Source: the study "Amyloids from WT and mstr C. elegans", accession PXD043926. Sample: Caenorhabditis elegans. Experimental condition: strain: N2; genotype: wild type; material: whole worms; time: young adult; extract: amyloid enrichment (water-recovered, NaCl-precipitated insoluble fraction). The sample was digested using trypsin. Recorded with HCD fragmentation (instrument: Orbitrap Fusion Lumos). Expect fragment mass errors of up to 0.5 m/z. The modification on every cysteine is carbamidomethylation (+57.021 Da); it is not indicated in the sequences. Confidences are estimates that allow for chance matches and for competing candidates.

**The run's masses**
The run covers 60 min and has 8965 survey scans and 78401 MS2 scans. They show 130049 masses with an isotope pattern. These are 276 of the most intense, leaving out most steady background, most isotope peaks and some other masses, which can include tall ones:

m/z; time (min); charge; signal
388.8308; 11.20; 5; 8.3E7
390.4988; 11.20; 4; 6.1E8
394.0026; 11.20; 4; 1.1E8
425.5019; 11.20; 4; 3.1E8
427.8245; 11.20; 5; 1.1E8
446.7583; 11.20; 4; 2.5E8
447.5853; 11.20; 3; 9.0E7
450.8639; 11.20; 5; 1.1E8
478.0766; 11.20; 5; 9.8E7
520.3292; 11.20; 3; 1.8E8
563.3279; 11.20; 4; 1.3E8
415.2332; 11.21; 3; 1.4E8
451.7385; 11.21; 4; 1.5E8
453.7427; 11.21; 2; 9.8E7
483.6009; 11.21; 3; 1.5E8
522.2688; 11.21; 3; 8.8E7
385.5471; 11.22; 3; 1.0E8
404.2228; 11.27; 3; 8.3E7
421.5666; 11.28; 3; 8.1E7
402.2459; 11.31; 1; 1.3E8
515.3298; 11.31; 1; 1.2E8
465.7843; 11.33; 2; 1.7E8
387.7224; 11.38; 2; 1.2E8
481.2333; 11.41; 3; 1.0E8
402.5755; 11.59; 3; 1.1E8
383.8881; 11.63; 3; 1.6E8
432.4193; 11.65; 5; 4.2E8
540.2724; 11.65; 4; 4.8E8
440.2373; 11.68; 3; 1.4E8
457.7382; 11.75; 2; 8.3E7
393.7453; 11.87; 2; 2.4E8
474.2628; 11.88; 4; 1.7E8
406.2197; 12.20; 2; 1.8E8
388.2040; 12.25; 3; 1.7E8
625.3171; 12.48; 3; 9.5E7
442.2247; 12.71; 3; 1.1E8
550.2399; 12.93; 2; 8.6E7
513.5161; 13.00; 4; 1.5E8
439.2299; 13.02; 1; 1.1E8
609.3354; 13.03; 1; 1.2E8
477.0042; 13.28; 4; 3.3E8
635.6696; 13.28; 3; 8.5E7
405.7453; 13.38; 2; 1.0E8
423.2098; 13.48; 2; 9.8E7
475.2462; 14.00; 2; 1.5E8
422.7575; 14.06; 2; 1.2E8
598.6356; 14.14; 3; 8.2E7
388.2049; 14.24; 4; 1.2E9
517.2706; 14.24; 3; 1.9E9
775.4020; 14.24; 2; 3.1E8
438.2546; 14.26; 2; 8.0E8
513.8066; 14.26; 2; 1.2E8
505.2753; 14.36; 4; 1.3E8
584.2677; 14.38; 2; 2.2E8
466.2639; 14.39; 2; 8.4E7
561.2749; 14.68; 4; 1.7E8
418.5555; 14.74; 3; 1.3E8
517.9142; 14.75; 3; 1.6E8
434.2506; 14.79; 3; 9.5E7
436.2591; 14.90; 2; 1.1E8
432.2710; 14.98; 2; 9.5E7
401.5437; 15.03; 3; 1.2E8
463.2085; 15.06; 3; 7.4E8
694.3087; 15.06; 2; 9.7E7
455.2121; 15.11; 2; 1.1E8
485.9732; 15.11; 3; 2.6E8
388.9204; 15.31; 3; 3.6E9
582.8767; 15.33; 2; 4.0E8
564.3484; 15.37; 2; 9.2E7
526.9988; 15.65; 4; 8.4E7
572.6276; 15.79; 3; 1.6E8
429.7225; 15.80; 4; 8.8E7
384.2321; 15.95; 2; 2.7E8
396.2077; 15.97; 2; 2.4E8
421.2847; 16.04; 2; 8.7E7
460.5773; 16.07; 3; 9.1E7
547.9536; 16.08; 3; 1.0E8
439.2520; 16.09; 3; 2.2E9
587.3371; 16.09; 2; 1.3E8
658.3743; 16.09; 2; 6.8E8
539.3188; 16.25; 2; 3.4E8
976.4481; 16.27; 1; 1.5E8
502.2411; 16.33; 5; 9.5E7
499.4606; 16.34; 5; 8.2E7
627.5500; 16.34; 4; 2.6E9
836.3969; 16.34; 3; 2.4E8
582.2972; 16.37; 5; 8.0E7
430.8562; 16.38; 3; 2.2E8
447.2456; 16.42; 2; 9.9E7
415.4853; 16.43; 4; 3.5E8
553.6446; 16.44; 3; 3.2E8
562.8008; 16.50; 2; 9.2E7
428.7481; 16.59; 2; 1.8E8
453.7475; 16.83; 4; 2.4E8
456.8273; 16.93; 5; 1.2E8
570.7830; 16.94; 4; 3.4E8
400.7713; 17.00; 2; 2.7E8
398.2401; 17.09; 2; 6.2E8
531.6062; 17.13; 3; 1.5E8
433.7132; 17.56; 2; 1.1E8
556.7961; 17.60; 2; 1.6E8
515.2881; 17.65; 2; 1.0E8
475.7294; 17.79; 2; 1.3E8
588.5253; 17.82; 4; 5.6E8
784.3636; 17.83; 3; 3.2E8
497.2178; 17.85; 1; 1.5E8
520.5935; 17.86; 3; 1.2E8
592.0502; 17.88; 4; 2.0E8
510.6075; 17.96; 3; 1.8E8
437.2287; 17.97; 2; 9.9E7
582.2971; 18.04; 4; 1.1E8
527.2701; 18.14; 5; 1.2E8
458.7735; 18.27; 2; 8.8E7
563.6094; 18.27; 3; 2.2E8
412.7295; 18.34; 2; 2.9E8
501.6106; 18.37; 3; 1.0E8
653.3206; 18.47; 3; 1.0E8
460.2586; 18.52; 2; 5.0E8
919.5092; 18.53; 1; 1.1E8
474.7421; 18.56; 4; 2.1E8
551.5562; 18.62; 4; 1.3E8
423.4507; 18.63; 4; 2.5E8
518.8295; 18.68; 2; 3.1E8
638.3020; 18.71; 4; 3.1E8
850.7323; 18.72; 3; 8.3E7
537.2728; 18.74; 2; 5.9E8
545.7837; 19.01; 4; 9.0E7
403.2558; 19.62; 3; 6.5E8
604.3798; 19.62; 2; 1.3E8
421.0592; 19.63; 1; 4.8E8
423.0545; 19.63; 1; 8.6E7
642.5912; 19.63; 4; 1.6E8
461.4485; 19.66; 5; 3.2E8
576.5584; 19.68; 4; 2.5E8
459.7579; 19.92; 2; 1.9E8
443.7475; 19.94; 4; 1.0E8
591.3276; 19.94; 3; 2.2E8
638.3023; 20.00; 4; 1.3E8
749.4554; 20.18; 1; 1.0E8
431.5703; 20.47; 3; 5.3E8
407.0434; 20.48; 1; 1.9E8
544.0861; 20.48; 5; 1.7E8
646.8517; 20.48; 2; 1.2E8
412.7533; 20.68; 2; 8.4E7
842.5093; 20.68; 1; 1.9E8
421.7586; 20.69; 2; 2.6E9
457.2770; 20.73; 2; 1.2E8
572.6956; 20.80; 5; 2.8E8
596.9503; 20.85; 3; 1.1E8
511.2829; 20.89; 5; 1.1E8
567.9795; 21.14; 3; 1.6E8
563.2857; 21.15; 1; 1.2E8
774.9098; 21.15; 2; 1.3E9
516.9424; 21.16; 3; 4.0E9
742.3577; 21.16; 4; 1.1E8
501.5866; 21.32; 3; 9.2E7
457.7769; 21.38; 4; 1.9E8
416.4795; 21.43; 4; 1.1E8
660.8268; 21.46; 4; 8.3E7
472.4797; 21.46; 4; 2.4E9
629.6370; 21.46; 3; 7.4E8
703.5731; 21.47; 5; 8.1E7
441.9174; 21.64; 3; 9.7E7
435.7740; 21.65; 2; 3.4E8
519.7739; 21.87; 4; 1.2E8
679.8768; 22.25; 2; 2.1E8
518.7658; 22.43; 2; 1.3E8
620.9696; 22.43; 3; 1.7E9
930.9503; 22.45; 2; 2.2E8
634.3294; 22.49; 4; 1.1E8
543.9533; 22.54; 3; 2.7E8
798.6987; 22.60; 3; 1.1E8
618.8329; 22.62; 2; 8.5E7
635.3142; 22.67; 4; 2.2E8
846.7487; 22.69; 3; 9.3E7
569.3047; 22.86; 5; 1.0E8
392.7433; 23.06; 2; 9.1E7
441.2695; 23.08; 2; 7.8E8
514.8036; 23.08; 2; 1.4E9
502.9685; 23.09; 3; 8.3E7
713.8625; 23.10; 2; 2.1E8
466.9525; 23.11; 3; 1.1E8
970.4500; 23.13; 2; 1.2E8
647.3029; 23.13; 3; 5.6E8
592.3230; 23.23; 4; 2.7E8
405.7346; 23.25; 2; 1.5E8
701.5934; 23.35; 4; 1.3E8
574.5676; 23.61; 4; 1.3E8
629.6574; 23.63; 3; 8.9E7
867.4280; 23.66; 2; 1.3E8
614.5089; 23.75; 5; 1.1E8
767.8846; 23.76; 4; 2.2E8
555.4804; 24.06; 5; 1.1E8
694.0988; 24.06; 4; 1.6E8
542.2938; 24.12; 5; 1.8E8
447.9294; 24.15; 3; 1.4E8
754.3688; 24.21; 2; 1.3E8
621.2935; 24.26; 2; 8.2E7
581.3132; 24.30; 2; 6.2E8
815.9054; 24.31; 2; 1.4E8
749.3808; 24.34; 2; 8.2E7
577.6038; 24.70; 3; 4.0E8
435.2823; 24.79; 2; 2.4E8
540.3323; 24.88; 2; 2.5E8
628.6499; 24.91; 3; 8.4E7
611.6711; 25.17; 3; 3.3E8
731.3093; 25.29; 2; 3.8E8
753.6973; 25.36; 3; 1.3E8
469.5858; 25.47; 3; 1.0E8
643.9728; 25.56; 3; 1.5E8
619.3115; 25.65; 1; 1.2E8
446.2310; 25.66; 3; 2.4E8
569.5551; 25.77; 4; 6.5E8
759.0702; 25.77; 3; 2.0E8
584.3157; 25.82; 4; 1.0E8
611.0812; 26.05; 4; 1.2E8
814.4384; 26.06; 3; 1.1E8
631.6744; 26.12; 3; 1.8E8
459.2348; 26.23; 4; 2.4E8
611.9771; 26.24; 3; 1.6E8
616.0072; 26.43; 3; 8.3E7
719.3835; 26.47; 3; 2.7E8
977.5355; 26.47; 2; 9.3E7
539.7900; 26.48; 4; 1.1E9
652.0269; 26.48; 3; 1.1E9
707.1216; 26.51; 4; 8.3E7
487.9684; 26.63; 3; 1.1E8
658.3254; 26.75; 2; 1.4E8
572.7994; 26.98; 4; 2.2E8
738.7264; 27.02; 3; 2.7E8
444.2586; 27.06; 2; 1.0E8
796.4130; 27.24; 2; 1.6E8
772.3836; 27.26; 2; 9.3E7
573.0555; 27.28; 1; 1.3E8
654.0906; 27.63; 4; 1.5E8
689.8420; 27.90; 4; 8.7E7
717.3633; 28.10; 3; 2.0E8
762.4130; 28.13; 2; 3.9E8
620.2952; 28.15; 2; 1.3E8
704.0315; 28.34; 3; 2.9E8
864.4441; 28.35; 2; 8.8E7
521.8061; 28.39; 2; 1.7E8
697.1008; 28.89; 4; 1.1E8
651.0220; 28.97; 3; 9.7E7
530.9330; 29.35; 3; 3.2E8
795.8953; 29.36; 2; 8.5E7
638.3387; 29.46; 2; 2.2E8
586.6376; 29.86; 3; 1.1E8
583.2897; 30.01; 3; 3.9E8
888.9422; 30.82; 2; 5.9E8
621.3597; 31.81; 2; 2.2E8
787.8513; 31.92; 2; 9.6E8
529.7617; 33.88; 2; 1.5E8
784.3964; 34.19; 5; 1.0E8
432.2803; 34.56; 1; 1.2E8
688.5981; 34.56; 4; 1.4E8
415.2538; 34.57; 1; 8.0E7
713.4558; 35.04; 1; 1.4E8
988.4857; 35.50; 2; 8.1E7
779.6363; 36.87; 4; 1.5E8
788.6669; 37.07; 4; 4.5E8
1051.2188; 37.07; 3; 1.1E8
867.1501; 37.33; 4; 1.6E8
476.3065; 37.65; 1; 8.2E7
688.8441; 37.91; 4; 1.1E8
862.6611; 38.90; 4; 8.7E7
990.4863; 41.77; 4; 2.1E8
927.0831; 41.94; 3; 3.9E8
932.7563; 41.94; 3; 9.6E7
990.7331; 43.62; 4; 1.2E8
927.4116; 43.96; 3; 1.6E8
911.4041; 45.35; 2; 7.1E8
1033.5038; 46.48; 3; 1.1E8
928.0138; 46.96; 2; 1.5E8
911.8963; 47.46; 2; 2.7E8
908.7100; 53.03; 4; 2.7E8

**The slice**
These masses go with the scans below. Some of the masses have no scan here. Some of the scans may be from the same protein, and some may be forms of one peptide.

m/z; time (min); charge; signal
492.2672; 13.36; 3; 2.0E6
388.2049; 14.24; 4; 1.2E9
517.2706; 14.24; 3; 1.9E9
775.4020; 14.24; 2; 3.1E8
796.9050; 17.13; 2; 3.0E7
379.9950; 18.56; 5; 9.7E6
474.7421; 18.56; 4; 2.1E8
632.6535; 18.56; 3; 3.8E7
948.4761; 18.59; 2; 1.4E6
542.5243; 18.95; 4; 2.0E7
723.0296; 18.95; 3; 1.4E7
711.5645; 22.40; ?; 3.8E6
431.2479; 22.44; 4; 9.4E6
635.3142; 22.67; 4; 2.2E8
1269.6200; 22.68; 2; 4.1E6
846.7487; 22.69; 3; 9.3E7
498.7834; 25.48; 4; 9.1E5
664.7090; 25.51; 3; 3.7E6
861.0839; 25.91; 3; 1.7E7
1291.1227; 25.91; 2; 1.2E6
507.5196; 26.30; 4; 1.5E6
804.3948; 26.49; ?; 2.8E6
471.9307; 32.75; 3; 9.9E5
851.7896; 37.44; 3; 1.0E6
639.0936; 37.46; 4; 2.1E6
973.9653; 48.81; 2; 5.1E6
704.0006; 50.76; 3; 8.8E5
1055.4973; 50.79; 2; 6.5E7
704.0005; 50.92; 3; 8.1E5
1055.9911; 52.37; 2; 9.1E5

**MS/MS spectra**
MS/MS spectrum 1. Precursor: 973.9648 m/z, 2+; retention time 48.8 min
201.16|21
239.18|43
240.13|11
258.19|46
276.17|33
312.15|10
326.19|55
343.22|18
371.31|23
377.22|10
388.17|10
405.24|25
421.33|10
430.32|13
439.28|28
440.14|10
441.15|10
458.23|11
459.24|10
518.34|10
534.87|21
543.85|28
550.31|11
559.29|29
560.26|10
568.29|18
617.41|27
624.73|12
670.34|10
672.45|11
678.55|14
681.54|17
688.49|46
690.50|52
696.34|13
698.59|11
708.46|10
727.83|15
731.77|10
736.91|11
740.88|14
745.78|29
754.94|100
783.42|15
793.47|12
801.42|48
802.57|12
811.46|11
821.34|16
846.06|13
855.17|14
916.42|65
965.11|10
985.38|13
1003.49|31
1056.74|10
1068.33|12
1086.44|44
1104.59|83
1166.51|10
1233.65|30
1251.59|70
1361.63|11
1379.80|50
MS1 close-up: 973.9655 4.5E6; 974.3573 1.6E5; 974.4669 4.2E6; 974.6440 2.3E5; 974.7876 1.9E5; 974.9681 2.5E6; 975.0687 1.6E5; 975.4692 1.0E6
Explained peaks:
239.18 → y2 +GY
326.19 → y3 +S
439.28 → y4 +L
568.29 → y5 +E
696.34 → y6 +Q
343.22 → b3 +KTI
430.32 → b4 +S
559.29 → b5 +E
688.49 → b6 +E
801.42 → b7 +L
916.42 → b8 +D
1003.49 → b9 +S
1104.59 → b10 +T
1251.59 → b11 +F
1379.80 → b12 +Q
690.50 → b12^2
754.94 → b13^2 +E
811.46 → b14^2 +L
855.17 → b15^2 +S
550.31 → y5-H2O
670.34 → b6-H2O
783.42 → b7-H2O
1233.65 → b11-H2O
1361.63 → b12-H2O
965.11 → precursor-H2O^2
440.14 → y4 iso1
560.26 → b5 iso1
802.57 → b7 iso1
Proposed sequence: KTISEELDSTFQELSGY (confident, 99%)
Protein: Tropomyosin isoforms a/b/d/f (lev-11, Q22866)

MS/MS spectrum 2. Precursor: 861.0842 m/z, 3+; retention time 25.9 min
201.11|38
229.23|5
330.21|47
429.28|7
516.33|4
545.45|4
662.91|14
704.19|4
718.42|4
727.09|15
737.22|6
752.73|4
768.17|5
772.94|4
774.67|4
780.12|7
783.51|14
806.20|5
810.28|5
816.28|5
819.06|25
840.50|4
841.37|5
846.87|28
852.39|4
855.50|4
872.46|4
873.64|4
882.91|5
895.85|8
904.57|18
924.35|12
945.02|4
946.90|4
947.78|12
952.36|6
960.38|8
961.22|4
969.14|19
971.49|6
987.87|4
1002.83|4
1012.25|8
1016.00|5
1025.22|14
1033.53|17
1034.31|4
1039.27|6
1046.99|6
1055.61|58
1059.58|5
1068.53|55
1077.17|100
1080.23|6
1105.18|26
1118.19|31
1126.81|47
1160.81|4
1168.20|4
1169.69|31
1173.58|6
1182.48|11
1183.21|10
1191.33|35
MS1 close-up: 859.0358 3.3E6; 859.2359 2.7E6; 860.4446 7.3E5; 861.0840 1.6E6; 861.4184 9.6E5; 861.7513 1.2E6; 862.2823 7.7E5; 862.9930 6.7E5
Explained peaks:
545.45 → y4
924.35 → y7 +SYE
662.91 → y10^2 +RED
727.09 → y11^2 +Q
783.51 → y12^2 +L
819.06 → y13^2 +A
904.57 → y14^2 +K(carb)
969.14 → y15^2 +E
1033.53 → y16^2 +E
1077.17 → y17^2 +S
1126.81 → y18^2 +V
1191.33 → y19^2 +E
201.11 → b2 +SL
330.21 → b3 +E
429.28 → b4 +V
516.33 → b5 +S
895.85 → y14-H2O^2 or y14-NH3^2
960.38 → y15-H2O^2 or y15-NH3^2
1182.48 → y19-H2O^2 or y19-NH3^2
Proposed sequence: SLEVSEEK(carb)ALQREDSYEEQIR (probable, 90%)
Protein: Tropomyosin isoforms a/b/d/f (lev-11, Q22866)

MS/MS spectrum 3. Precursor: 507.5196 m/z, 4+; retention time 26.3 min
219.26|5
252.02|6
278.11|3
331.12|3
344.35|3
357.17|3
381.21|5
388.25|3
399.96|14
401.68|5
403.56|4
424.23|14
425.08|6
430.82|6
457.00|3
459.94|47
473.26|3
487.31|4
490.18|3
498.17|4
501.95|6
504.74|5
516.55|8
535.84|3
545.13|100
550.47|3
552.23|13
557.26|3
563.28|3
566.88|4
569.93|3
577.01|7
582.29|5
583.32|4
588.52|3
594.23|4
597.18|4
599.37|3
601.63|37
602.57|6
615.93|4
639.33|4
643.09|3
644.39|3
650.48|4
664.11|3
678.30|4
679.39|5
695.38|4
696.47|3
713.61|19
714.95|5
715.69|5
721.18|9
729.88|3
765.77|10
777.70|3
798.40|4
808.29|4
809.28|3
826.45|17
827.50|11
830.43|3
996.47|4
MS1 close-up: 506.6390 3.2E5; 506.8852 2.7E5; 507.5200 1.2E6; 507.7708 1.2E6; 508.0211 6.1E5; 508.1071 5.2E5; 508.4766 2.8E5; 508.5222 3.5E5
Explained peaks:
388.25 → y3 +GRR
424.23 → y7^2
459.94 → y8^2 +A
545.13 → y10^2 +GI
601.63 → y11^2 +L
714.95 → y14^2 +GGI
765.77 → y15^2 +T
498.17 → b4
599.37 → b5 +T
713.61 → b7 +GG
826.45 → b8 +I
996.47 → b10 +LG
827.50 → b8 iso1
Proposed sequence: FVNHTGGILGIAWSADGRR (confident, 99%)
Protein: Coronin-7 (pod-1, K8ESK9)

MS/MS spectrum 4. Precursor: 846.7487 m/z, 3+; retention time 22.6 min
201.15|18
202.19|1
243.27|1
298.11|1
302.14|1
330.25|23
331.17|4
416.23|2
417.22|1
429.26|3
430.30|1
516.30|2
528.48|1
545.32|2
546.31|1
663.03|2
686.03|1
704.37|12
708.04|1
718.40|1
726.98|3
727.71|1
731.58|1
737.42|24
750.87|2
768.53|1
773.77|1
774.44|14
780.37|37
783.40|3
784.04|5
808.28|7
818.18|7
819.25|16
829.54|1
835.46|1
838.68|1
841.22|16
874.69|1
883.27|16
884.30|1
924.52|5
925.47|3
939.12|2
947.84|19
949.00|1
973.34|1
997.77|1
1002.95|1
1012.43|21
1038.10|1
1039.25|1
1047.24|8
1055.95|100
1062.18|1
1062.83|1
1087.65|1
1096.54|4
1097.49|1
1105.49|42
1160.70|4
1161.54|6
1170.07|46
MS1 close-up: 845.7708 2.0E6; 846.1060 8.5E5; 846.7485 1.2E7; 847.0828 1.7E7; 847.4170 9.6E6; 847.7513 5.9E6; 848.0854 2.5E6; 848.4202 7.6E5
Relative to scan 2, the neutral mass is about 43.01 Da lighter. Shared peaks include that scan's b2, b3, b4, y4, y7, y11^2, y12^2 and y13^2. Moved by the same mass, divided by the ion's charge: that scan's y14^2 to 883.27, y15^2 to 947.84, y16^2 to 1012.43, y17^2 to 1055.95, y18^2 to 1105.49.
Explained peaks:
545.32 → y4
924.52 → y7 +SYE
726.98 → y11^2
783.40 → y12^2 +L
819.25 → y13^2 +A
883.27 → y14^2 +K
947.84 → y15^2 +E
1012.43 → y16^2 +E
1055.95 → y17^2 +S
704.37 → y17^3
1105.49 → y18^2 +V
737.42 → y18^3
780.37 → y19^3 +E
201.15 → b2 +SL
330.25 → b3 +E
429.26 → b4 +V
774.44 → b7 +SEE
808.28 → b14^2
1160.70 → y19-H2O^2
841.22 → precursor-H2O^3
430.30 → b4 iso1
925.47 → y7 iso1
Proposed sequence: SLEVSEEKALQREDSYEEQIR (confident, 99%)
Protein: Tropomyosin isoforms a/b/d/f (lev-11, Q22866)

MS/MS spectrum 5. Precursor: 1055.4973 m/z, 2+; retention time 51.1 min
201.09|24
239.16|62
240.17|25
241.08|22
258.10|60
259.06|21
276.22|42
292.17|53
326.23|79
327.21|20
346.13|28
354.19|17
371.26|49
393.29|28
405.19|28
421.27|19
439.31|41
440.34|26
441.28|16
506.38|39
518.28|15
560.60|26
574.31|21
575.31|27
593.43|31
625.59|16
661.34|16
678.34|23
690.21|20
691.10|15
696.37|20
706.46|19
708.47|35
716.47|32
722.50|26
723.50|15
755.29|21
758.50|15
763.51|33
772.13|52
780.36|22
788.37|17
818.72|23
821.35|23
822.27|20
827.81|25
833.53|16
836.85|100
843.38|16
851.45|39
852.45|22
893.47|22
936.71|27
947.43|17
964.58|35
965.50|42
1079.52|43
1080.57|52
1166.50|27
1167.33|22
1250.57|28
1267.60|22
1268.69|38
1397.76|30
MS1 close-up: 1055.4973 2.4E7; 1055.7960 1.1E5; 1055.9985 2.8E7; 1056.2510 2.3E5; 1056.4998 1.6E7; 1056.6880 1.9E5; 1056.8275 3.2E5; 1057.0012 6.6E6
Compared with scan 1, this peptide measures about 163.06 Da heavier. The peaks in common include scan 1's y2, y3, y4 and y6. Moved by the same mass: that scan's b3 to 506.38 (b4 here), b4 to 593.43 (b5 here), b5 to 722.50 (b6 here), b6 to 851.45 (b7 here), b7 to 964.58 (b8 here).
Explained peaks:
239.16 → y2 +GY
326.23 → y3 +S
439.31 → y4 +L
696.37 → y6 +QE
843.38 → y7 +F
292.17 → b2 +YK
393.29 → b3 +T
506.38 → b4 +I
593.43 → b5 +S
722.50 → b6 +E
851.45 → b7 +E
964.58 → b8 +L
1079.52 → b9 +D
1166.50 → b10 +S
1267.60 → b11 +T
772.13 → b13^2 +FQ
421.27 → y4-H2O
678.34 → y6-H2O
575.31 → b5-H2O
833.53 → b7-H2O
1250.57 → b11-NH3
1397.76 → b12-NH3
936.71 → b16^2 or a8
723.50 → b6 iso1
852.45 → b7 iso1
1167.33 → b10 iso1
Proposed sequence: YKTISEELDSTFQELSGY (confident, 99%)
Protein: Tropomyosin isoforms a/b/d/f (lev-11, Q22866)

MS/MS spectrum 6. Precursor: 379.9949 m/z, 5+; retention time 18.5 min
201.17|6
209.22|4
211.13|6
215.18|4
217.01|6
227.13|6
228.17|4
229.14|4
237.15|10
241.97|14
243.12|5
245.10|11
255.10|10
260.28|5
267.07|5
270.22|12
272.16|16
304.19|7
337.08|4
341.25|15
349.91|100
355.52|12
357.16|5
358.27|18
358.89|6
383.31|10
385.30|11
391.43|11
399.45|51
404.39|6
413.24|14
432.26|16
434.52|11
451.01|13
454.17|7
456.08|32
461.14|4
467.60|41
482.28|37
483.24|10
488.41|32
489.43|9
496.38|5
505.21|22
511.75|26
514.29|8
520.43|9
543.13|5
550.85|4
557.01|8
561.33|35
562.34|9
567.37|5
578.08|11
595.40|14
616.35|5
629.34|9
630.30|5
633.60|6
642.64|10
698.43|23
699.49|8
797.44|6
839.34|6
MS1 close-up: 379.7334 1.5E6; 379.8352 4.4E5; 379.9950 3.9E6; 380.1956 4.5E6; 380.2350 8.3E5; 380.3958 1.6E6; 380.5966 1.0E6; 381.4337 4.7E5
Explained peaks:
304.19 → y2 +ER
432.26 → y3 +K
561.33 → y4 +E
698.43 → y5 +H
349.91 → y5^2
797.44 → y6 +V
399.45 → y6^2
456.08 → y7^2 +L
520.43 → y8^2 +E
578.08 → y9^2 +D
642.64 → y10^2 +E
211.13 → b2-H2O
482.28 → b4-H2O
595.40 → b5-H2O
201.17 → a2
483.24 → b4-H2O iso1
562.34 → y4 iso1
699.49 → y5 iso1
Proposed sequence: EVDRLEDELVHEKER (confident, 99%)
Protein: Tropomyosin isoforms a/b/d/f (lev-11, Q22866)

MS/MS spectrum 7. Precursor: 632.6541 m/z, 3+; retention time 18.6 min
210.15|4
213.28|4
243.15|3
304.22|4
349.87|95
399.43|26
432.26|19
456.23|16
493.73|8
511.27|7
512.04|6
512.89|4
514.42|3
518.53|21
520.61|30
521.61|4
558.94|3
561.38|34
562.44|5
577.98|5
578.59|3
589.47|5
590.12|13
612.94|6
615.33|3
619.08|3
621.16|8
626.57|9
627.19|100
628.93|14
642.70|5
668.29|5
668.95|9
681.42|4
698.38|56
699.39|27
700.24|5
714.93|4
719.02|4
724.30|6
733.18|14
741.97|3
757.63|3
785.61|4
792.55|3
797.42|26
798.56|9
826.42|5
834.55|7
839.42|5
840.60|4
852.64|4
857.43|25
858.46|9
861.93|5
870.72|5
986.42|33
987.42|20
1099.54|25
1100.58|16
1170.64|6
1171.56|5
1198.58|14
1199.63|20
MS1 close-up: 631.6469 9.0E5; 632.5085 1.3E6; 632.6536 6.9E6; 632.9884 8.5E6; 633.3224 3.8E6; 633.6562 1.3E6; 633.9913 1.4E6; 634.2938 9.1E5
Same neutral mass as scan 6, in a different charge state and at about the same time. Recurring here: scan 6's y4, y5, y5^2, y6, y6^2, y7^2, y8^2 and y9^2.
Explained peaks:
304.22 → y2 +ER
432.26 → y3 +K
561.38 → y4 +E
698.38 → y5 +H
349.87 → y5^2
797.42 → y6 +V
399.43 → y6^2
456.23 → y7^2 +L
520.61 → y8^2 +E
577.98 → y9^2 +D
518.53 → y12^3 +RLE
834.55 → y13^2 +D
857.43 → b7
986.42 → b8 +E
493.73 → b8^2
1099.54 → b9 +L
1198.58 → b10 +V
668.29 → b11^2 +H
733.18 → b12^2 +E
681.42 → y5-NH3
839.42 → b7-H2O
626.57 → precursor-H2O^3
562.44 → y4 iso1
699.39 → y5 iso1
798.56 → y6 iso1
858.46 → b7 iso1
987.42 → b8 iso1
1100.58 → b9 iso1
Proposed sequence: EVDRLEDELVHEKER (confident, 99%)
Protein: Tropomyosin isoforms a/b/d/f (lev-11, Q22866)

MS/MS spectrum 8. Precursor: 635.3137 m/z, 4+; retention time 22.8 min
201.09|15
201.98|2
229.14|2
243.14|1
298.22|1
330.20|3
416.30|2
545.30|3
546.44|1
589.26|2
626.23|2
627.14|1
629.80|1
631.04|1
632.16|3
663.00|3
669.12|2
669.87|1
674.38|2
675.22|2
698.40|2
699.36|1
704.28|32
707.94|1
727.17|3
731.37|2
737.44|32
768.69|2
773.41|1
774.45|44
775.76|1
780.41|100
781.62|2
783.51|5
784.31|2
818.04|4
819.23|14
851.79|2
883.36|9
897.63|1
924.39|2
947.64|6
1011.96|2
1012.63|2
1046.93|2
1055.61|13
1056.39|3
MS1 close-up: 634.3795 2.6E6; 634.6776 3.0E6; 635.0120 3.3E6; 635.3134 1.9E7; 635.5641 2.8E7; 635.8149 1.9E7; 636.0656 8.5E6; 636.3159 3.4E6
Same neutral mass as scan 4, at another charge and at about the same time. Recurring here: scan 4's y13^2, y14^2, y15^2, y16^2, y17^2, y17^3, y18^3 and y19^3.
Explained peaks:
545.30 → y4
674.38 → y5 +E
924.39 → y7 +SY
663.00 → y10^2 +RED
727.17 → y11^2 +Q
783.51 → y12^2 +L
819.23 → y13^2 +A
883.36 → y14^2 +K
947.64 → y15^2 +E
632.16 → y15^3
1011.96 → y16^2 +E
1055.61 → y17^2 +S
704.28 → y17^3
737.44 → y18^3 +V
780.41 → y19^3 +E
818.04 → y20^3 +L
201.09 → b2 +SL
330.20 → b3 +E
774.45 → b7
546.44 → y4 iso1
Proposed sequence: SLEVSEEKALQREDSYEEQIR (confident, 99%)
Protein: Tropomyosin isoforms a/b/d/f (lev-11, Q22866)

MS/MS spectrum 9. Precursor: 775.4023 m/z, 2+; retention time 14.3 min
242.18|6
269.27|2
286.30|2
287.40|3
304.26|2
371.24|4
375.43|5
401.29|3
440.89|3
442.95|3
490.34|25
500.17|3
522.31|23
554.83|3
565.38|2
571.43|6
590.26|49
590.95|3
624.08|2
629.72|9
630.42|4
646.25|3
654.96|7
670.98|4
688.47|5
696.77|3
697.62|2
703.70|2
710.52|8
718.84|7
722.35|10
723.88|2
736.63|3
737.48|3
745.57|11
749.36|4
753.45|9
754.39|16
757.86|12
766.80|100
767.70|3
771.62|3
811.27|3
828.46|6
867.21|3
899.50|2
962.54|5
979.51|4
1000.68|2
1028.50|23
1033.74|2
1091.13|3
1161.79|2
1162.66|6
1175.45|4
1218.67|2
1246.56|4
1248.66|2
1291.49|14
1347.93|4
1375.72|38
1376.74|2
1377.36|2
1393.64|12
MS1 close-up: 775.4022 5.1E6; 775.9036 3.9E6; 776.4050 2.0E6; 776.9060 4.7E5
Explained peaks:
304.26 → y2 +ER
522.31 → y4 +FA
722.35 → y6 +AE
979.51 → y8 +TR
490.34 → y8^2
554.83 → y9^2 +E
590.26 → y10^2 +A
654.96 → y11^2 +E
718.84 → y12^2 +K
242.18 → b2 +LK
371.24 → b3 +E
571.43 → b5 +AE
828.46 → b7 +TR
899.50 → b8 +A
1028.50 → b9 +E
1246.56 → b11 +FA
1375.72 → b12 +E
962.54 → y8-NH3
1162.66 → y10-NH3
1218.67 → a11
766.80 → precursor-H2O^2
1376.74 → b12 iso1
Proposed sequence: LKEAETRAEFAER (confident, 99%)
Protein: Tropomyosin isoforms a/b/d/f (lev-11, Q22866)

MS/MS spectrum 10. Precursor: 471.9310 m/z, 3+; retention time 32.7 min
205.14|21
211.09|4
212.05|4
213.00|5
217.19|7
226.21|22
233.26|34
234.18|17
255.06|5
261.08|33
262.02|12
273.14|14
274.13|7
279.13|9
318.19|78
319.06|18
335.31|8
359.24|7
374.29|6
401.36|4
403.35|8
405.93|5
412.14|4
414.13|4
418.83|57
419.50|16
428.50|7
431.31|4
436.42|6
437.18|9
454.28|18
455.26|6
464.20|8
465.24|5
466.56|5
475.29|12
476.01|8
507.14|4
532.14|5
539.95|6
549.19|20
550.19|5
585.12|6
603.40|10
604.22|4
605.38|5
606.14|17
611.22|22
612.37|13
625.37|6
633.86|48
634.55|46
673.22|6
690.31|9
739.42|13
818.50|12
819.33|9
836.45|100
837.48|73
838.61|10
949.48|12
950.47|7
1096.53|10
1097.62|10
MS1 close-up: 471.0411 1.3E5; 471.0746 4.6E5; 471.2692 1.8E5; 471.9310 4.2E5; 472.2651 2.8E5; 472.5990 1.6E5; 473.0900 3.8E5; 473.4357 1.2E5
Explained peaks:
234.18 → y2 +SK
335.31 → y3 +T
464.20 → y4 +E
611.22 → y5 +F
739.42 → y6 +K
836.45 → y7 +P
418.83 → y7^2
949.48 → y8 +L
475.29 → y8^2
1096.53 → y9 +F
549.19 → y9^2
605.38 → y10^2 +L
633.86 → y11^2 +G
205.14 → b2 +FG
318.19 → b3 +L
476.01 → b8^2
634.55 → b11^2 +ETS
217.19 → y2-NH3
Proposed sequence: FGLFLPKFETSK (confident, 99%)
Protein: Probable calcium-binding mitochondrial carrier K02F3.2 (K02F3.2, Q21153)

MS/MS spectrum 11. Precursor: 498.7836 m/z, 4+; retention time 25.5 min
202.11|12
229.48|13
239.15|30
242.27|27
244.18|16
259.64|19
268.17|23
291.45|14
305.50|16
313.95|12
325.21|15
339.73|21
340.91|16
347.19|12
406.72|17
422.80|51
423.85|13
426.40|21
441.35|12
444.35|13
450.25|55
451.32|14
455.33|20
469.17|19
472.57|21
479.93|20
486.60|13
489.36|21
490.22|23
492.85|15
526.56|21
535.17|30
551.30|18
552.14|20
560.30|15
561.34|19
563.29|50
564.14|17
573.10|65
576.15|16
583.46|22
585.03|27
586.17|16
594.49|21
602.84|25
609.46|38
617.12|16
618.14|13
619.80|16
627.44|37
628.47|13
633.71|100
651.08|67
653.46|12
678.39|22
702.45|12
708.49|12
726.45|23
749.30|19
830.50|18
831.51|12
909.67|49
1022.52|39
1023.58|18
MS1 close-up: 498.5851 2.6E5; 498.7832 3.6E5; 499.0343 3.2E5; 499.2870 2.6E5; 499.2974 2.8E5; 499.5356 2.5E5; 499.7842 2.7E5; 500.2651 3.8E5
Explained peaks:
489.36 → y4
830.50 → y7 +EVI
472.57 → y8^2 +L
573.10 → y10^2 +SN
651.08 → y12^2 +GV
239.15 → b2 +TH
450.25 → b4 +PN
563.29 → b5 +I
749.30 → b7 +EG
242.27 → y2-H2O
451.32 → b4 iso1
564.14 → b5 iso1
831.51 → y7 iso1
Proposed sequence: THPNIEGVSNLEVIKTLK (confident, 99%)
Protein: Plectin/eS10 N-terminal domain-containing protein (rps-10, O01869)

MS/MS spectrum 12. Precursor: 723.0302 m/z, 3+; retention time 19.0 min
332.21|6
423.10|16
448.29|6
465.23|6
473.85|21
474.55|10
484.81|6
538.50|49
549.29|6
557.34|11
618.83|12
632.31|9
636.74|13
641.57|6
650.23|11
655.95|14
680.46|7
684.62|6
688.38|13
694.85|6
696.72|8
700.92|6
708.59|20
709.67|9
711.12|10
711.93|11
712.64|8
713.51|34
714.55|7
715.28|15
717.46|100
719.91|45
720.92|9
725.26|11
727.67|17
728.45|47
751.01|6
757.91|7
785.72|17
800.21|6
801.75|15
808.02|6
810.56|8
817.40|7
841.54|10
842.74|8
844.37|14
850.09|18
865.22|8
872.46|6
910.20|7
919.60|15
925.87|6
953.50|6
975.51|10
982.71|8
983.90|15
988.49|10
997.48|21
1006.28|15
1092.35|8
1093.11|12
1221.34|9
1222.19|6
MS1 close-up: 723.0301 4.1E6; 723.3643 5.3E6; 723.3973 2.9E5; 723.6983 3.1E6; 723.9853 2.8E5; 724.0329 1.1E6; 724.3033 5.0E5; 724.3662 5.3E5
Explained peaks:
448.29 → y4
549.29 → y5 +T
538.50 → y9^2
684.62 → y11^2 +YE
727.67 → y12^2 +S
785.72 → y13^2 +D
850.09 → y14^2 +E
713.51 → b6
1092.35 → b9 +SYE
910.20 → b15^2
953.50 → b16^2 +S
997.48 → b17^2 +S
332.21 → y3-NH3
688.38 → y6-NH3
717.46 → precursor-H2O^3
714.55 → b6 iso1
Proposed sequence: ALQREDSYEEQIRTVSSR (confident, 99%)
Protein: Tropomyosin isoforms a/b/d/f (lev-11, Q22866)

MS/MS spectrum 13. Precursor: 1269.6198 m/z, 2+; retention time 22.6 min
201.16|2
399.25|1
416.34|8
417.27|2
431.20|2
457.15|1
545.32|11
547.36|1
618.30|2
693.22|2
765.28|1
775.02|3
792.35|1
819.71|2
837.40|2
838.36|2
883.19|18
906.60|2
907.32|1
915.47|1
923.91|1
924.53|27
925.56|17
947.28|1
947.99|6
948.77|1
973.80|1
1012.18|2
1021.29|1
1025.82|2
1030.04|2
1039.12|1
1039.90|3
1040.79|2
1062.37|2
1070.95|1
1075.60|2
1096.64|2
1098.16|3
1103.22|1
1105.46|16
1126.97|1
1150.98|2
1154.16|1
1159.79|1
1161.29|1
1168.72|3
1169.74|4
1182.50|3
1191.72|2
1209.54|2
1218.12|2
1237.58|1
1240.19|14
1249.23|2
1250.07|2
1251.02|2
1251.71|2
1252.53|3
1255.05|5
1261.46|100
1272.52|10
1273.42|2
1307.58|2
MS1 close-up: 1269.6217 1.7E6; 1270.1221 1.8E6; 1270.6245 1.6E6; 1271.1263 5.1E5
The same neutral mass as scan 8, at another charge and at about the same time. Recurring here: scan 8's y4, y7, y14^2 and y16^2.
Explained peaks:
416.34 → y3 +QIR
545.32 → y4 +E
924.53 → y7 +SYE
1168.72 → y9 +ED
883.19 → y14^2
1012.18 → y16^2 +EE
1105.46 → y18^2 +VS
1169.74 → y19^2 +E
1307.58 → y10-NH3
417.27 → y3 iso1
925.56 → y7 iso1
Proposed sequence: SLEVSEEKALQREDSYEEQIR (confident, 99%)
Protein: Tropomyosin isoforms a/b/d/f (lev-11, Q22866)

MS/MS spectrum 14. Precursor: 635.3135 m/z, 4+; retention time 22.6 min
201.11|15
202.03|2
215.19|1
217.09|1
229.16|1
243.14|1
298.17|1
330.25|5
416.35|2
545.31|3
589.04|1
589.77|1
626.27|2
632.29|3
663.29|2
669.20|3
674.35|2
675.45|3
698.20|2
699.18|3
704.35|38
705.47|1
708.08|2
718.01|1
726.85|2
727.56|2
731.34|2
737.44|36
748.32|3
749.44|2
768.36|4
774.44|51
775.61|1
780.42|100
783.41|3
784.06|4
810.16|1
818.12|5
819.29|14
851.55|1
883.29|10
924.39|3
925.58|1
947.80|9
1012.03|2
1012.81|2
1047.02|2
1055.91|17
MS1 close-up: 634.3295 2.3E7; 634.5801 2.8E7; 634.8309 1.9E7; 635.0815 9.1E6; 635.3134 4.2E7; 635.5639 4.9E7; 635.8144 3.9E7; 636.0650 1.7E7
The same neutral mass as scan 13, in a different charge state and at about the same time. Recurring here: scan 13's y4, y7, y14^2 and y16^2.
Explained peaks:
545.31 → y4
924.39 → y7 +SYE
726.85 → y11^2
783.41 → y12^2 +L
883.29 → y14^2 +KA
947.80 → y15^2 +E
632.29 → y15^3
1012.03 → y16^2 +E
1055.91 → y17^2 +S
704.35 → y17^3
737.44 → y18^3 +V
780.42 → y19^3 +E
201.11 → b2 +SL
330.25 → b3 +E
774.44 → b7
819.29 → y13^2 or y6-H2O
775.61 → b7 iso1
925.58 → y7 iso1
Proposed sequence: SLEVSEEKALQREDSYEEQIR (confident, 99%)
Protein: Tropomyosin isoforms a/b/d/f (lev-11, Q22866)

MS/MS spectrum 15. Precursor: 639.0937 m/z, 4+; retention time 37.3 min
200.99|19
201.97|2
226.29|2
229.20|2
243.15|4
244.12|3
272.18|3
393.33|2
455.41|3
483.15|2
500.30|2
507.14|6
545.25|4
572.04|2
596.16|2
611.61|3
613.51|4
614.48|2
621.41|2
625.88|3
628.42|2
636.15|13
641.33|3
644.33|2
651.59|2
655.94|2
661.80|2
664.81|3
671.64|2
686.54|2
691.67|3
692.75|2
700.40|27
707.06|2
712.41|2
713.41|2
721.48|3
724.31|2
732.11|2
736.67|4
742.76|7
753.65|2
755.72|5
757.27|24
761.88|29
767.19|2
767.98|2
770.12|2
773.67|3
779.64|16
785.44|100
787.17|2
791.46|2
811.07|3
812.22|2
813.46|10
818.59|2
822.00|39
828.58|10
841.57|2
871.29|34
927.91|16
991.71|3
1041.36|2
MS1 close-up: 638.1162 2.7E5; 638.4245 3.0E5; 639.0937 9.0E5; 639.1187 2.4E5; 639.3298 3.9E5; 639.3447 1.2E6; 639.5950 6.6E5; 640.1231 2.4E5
Explained peaks:
644.33 → y6
636.15 → y11^2
757.27 → y13^2 +LE
871.29 → y15^2 +VE
927.91 → y16^2 +I
991.71 → y17^2 +K
200.99 → b2 +AE
272.18 → b3 +A
813.46 → b8
700.40 → b7 or y12^2
785.44 → y21^3 or a8
Proposed sequence: AEAGENKIVELEEELRVVGNNLK (confident, 99%)
Protein: Tropomyosin isoforms a/b/d/f (lev-11, Q22866)

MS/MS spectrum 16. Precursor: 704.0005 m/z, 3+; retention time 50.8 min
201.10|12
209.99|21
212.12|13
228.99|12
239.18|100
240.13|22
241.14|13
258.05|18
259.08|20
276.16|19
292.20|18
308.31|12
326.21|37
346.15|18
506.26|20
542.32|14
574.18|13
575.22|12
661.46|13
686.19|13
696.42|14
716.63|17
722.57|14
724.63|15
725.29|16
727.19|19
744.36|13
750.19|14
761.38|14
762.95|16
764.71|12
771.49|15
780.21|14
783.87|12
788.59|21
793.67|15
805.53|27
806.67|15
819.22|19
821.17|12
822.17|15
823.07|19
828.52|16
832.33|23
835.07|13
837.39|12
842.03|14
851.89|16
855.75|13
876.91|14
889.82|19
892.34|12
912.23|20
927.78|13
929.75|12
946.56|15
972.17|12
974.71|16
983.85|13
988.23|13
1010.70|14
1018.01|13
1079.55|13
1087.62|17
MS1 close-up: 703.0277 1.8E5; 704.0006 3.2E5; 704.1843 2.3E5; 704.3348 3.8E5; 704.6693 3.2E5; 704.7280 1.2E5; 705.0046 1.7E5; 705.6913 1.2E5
Same neutral mass as scan 5, in a different charge state and at about the same time. Shared peaks include that scan's b2, b9, y2, y3 and y6.
Explained peaks:
239.18 → y2 +GY
326.21 → y3 +S
696.42 → y6 +QEL
292.20 → b2 +YK
1079.55 → b9
946.56 → b8-H2O
Proposed sequence: YKTISEELDSTFQELSGY (confident, 99%)
Protein: Tropomyosin isoforms a/b/d/f (lev-11, Q22866)

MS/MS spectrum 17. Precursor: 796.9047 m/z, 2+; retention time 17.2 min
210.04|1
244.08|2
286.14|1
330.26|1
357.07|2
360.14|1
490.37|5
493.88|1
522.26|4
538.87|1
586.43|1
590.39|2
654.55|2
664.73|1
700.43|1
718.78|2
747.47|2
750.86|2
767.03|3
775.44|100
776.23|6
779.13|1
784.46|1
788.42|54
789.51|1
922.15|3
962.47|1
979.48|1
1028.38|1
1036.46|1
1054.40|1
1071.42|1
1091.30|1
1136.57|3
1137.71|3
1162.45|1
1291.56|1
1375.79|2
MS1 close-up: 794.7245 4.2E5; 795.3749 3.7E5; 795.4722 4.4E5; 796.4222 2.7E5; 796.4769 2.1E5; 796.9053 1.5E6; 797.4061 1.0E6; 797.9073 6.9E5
Explained peaks:
522.26 → y4
490.37 → y8^2
590.39 → y10^2 +AE
Proposed sequence: LK(carb)EAETRAEFAER (possible, 40%)
Protein: Tropomyosin isoforms a/b/d/f (lev-11, Q22866), if the peptide is right

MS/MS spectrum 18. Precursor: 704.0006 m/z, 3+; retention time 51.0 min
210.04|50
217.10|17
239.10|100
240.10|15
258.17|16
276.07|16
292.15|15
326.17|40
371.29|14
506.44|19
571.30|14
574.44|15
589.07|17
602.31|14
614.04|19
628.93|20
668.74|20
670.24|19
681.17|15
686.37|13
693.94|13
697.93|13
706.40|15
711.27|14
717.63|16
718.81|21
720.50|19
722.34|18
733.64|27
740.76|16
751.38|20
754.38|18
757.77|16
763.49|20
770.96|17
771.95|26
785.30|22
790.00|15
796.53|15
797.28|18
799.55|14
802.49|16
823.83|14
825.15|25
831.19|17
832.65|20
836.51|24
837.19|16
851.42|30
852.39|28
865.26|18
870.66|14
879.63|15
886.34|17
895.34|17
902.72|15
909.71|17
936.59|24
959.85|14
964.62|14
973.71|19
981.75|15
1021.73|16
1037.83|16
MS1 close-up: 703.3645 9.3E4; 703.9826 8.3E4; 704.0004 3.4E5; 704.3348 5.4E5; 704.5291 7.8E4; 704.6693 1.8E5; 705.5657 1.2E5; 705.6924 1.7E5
Same neutral mass as scan 5, in a different charge state and at about the same time. Recurring here: scan 5's b2, b4, b6, b7, b8, b13^2, y2 and y3.
Explained peaks:
239.10 → y2 +GY
326.17 → y3 +S
292.15 → b2 +YK
506.44 → b4 +TI
722.34 → b6 +SE
851.42 → b7 +E
964.62 → b8 +L
771.95 → b13^2
836.51 → b14^2 +E
936.59 → b16^2 or a8
Proposed sequence: YKTISEELDSTFQELSGY (confident, 99%)
Protein: Tropomyosin isoforms a/b/d/f (lev-11, Q22866)

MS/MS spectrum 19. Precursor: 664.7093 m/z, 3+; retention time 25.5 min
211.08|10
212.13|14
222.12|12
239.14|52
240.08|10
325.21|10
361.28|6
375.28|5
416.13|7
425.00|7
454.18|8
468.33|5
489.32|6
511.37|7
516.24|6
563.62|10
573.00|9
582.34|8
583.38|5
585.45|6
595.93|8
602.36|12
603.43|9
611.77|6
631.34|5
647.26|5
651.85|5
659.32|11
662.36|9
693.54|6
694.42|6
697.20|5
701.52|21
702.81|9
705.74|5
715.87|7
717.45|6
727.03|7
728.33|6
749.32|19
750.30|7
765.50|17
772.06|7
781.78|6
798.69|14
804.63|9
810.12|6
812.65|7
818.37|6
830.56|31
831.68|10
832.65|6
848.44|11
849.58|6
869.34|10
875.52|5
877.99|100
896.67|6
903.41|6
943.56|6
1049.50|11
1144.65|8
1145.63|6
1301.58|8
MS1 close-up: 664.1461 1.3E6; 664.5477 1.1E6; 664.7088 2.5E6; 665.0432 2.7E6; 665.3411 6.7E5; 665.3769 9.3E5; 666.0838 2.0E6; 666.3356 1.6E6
The same neutral mass as scan 11, in a different charge state and at about the same time. Shared peaks include scan 11's b2, b7, y4 and y7.
Explained peaks:
361.28 → y3 +TLK
489.32 → y4 +K
602.36 → y5 +I
701.52 → y6 +V
830.56 → y7 +E
943.56 → y8 +L
1144.65 → y10 +SN
772.06 → y14^2
877.99 → y16^2 +PN
239.14 → b2 +TH
749.32 → b7
375.28 → b7^2
848.44 → b8 +V
468.33 → b9^2 +S
1049.50 → b10 +N
222.12 → b2-NH3
516.24 → b10-H2O^2
211.08 → a2
573.00 → y10^2 or b11-H2O^2
750.30 → b7 iso1
831.68 → y7 iso1
849.58 → b8 iso1
1145.63 → y10 iso1
Proposed sequence: THPNIEGVSNLEVIKTLK (confident, 99%)
Protein: Plectin/eS10 N-terminal domain-containing protein (rps-10, O01869)

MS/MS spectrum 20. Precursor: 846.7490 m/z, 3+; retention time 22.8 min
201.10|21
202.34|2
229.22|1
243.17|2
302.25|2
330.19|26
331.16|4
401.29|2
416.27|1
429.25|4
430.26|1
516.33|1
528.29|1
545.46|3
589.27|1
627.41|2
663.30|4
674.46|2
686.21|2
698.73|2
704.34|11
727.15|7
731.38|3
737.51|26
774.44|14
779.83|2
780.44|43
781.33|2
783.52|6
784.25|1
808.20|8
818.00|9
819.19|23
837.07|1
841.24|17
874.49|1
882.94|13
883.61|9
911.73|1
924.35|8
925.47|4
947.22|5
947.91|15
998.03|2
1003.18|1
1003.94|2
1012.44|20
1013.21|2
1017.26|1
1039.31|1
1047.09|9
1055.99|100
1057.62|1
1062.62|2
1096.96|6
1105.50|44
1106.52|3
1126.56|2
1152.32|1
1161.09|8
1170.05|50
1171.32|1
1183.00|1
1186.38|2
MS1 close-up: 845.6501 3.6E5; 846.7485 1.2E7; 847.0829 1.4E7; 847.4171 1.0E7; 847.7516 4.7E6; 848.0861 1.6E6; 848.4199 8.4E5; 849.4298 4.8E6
Same neutral mass as scan 13, in a different charge state and at about the same time. Shared peaks include that scan's y4, y7, y14^2, y16^2, y18^2 and y19^2.
Explained peaks:
545.46 → y4
674.46 → y5 +E
924.35 → y7 +SY
663.30 → y10^2 +RED
727.15 → y11^2 +Q
783.52 → y12^2 +L
819.19 → y13^2 +A
882.94 → y14^2 +K
947.91 → y15^2 +E
1012.44 → y16^2 +E
1055.99 → y17^2 +S
704.34 → y17^3
1105.50 → y18^2 +V
737.51 → y18^3
1170.05 → y19^2 +E
780.44 → y19^3
818.00 → y20^3 +L
201.10 → b2 +SL
330.19 → b3 +E
429.25 → b4 +V
774.44 → b7 +SEE
808.20 → b14^2
430.26 → b4 iso1
925.47 → y7 iso1
Proposed sequence: SLEVSEEKALQREDSYEEQIR (confident, 99%)
Protein: Tropomyosin isoforms a/b/d/f (lev-11, Q22866)

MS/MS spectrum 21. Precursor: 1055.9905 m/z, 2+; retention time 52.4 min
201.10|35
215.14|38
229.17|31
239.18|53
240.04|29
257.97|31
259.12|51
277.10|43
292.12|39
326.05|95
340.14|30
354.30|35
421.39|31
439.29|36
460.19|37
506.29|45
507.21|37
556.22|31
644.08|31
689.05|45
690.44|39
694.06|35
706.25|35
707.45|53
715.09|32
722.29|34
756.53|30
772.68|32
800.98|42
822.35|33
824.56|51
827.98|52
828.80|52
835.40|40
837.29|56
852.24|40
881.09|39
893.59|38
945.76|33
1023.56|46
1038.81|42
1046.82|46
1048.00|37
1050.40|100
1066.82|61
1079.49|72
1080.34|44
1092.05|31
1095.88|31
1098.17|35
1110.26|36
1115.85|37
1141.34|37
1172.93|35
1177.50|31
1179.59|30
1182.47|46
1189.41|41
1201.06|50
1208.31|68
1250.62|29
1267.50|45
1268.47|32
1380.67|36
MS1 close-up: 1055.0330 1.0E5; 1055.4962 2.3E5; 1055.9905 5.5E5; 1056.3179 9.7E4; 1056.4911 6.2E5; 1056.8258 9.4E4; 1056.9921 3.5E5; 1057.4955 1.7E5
Explained peaks:
239.18 → y2 +GY
326.05 → y3 +S
439.29 → y4 +L
292.12 → b2 +YK
506.29 → b4 +TI
722.29 → b6 +SE
1079.49 → b9 +ELD
1267.50 → b11 +ST
340.14 → y6-H2O^2
1250.62 → b11-NH3
1046.82 → precursor-H2O^2
1080.34 → b9 iso1
1268.47 → b11 iso1
Proposed sequence: YKTISEELDSTFQ(deam)ELSGY (possible, 40%)
Protein: Tropomyosin isoforms a/b/d/f (lev-11, Q22866), if the peptide is right

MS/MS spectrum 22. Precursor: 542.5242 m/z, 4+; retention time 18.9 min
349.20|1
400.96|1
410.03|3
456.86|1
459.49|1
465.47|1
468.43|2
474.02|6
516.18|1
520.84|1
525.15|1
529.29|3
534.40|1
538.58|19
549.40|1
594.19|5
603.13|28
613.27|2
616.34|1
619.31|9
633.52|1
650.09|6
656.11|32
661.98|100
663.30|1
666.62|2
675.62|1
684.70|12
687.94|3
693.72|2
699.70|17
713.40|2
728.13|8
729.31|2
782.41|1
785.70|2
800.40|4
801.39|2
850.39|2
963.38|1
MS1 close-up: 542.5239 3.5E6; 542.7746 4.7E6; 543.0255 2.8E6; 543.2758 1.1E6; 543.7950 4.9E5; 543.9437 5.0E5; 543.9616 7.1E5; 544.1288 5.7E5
The same neutral mass as scan 12, at another charge and at about the same time. Shared peaks include that scan's b6, y9^2, y11^2, y12^2 and y13^2.
Explained peaks:
410.03 → y7^2
474.02 → y8^2 +Q
538.58 → y9^2 +E
603.13 → y10^2 +E
684.70 → y11^2 +Y
728.13 → y12^2 +S
785.70 → y13^2 +D
619.31 → y15^3 +RE
661.98 → y16^3 +Q
699.70 → y17^3 +L
713.40 → b6
800.40 → b7 +S
529.29 → y9-H2O^2
801.39 → b7 iso1
Proposed sequence: ALQREDSYEEQIRTVSSR (confident, 99%)
Protein: Tropomyosin isoforms a/b/d/f (lev-11, Q22866)

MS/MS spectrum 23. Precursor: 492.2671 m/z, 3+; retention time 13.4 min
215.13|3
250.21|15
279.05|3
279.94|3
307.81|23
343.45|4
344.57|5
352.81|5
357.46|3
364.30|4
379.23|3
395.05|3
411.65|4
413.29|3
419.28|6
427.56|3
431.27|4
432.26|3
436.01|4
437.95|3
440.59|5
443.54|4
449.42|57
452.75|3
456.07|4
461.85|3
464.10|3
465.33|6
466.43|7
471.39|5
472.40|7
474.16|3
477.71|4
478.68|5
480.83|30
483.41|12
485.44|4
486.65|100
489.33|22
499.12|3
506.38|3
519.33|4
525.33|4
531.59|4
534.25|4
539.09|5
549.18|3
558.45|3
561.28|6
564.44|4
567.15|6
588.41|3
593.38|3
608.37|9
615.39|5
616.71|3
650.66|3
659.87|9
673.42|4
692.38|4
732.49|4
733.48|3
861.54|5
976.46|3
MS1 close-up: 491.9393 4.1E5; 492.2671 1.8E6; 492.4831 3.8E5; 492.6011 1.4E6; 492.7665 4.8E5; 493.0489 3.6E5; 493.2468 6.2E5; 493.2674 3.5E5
Explained peaks:
307.81 → y5^2
673.42 → y11^2
449.42 → y11^3
732.49 → b6
861.54 → b7 +E
976.46 → b8 +D
215.13 → a2
486.65 → precursor-H2O^3
Proposed sequence: EIRVPHEDRAPR (confident, 99%)
Protein: Plectin/eS10 N-terminal domain-containing protein (rps-10, O01869)

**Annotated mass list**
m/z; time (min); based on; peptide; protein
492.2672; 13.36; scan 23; EIRVPHEDRAPR; rps-10
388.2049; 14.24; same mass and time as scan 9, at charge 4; LKEAETRAEFAER; lev-11
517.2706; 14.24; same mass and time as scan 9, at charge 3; LKEAETRAEFAER; lev-11
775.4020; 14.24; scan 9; LKEAETRAEFAER; lev-11
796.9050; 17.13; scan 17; LK(carb)EAETRAEFAER (only a guess); lev-11, if the peptide is right
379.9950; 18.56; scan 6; EVDRLEDELVHEKER; lev-11
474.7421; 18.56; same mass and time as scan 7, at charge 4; EVDRLEDELVHEKER; lev-11
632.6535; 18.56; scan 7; EVDRLEDELVHEKER; lev-11
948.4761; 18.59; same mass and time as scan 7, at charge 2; EVDRLEDELVHEKER; lev-11
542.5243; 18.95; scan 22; ALQREDSYEEQIRTVSSR; lev-11
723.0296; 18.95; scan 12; ALQREDSYEEQIRTVSSR; lev-11
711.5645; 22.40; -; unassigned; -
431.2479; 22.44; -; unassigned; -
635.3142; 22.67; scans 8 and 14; SLEVSEEKALQREDSYEEQIR; lev-11
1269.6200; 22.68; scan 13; SLEVSEEKALQREDSYEEQIR; lev-11
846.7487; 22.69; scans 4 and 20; SLEVSEEKALQREDSYEEQIR; lev-11
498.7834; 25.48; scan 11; THPNIEGVSNLEVIKTLK; rps-10
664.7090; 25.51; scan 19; THPNIEGVSNLEVIKTLK; rps-10
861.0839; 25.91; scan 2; SLEVSEEK(carb)ALQREDSYEEQIR; lev-11
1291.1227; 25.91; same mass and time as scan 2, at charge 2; SLEVSEEK(carb)ALQREDSYEEQIR; lev-11
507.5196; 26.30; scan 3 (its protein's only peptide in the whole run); FVNHTGGILGIAWSADGRR; pod-1 (rests on one peptide)
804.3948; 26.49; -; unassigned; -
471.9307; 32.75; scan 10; FGLFLPKFETSK; K02F3.2
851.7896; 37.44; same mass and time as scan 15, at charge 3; AEAGENKIVELEEELRVVGNNLK; lev-11
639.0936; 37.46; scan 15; AEAGENKIVELEEELRVVGNNLK; lev-11
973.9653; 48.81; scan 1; KTISEELDSTFQELSGY; lev-11
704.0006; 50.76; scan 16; YKTISEELDSTFQELSGY; lev-11
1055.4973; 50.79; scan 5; YKTISEELDSTFQELSGY; lev-11
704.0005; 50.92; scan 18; YKTISEELDSTFQELSGY; lev-11
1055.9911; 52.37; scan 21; YKTISEELDSTFQ(deam)ELSGY (only a guess); lev-11, if the peptide is right

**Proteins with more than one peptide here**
- Scans 1, 2, 4, 5, 6, 7, 8, 9, 12, 13, 14, 15, 16, 18, 20 and 22: 7 peptides of Tropomyosin isoforms a/b/d/f (lev-11, Q22866). These scans cover residues 183-244 and 252-284 of its 284 residues. Scans 17 and 21 may belong here too.
- Scans 11, 19 and 23: 2 peptides of Plectin/eS10 N-terminal domain-containing protein (rps-10, O01869). These scans cover residues 31-48 and 98-109 of its 149 residues.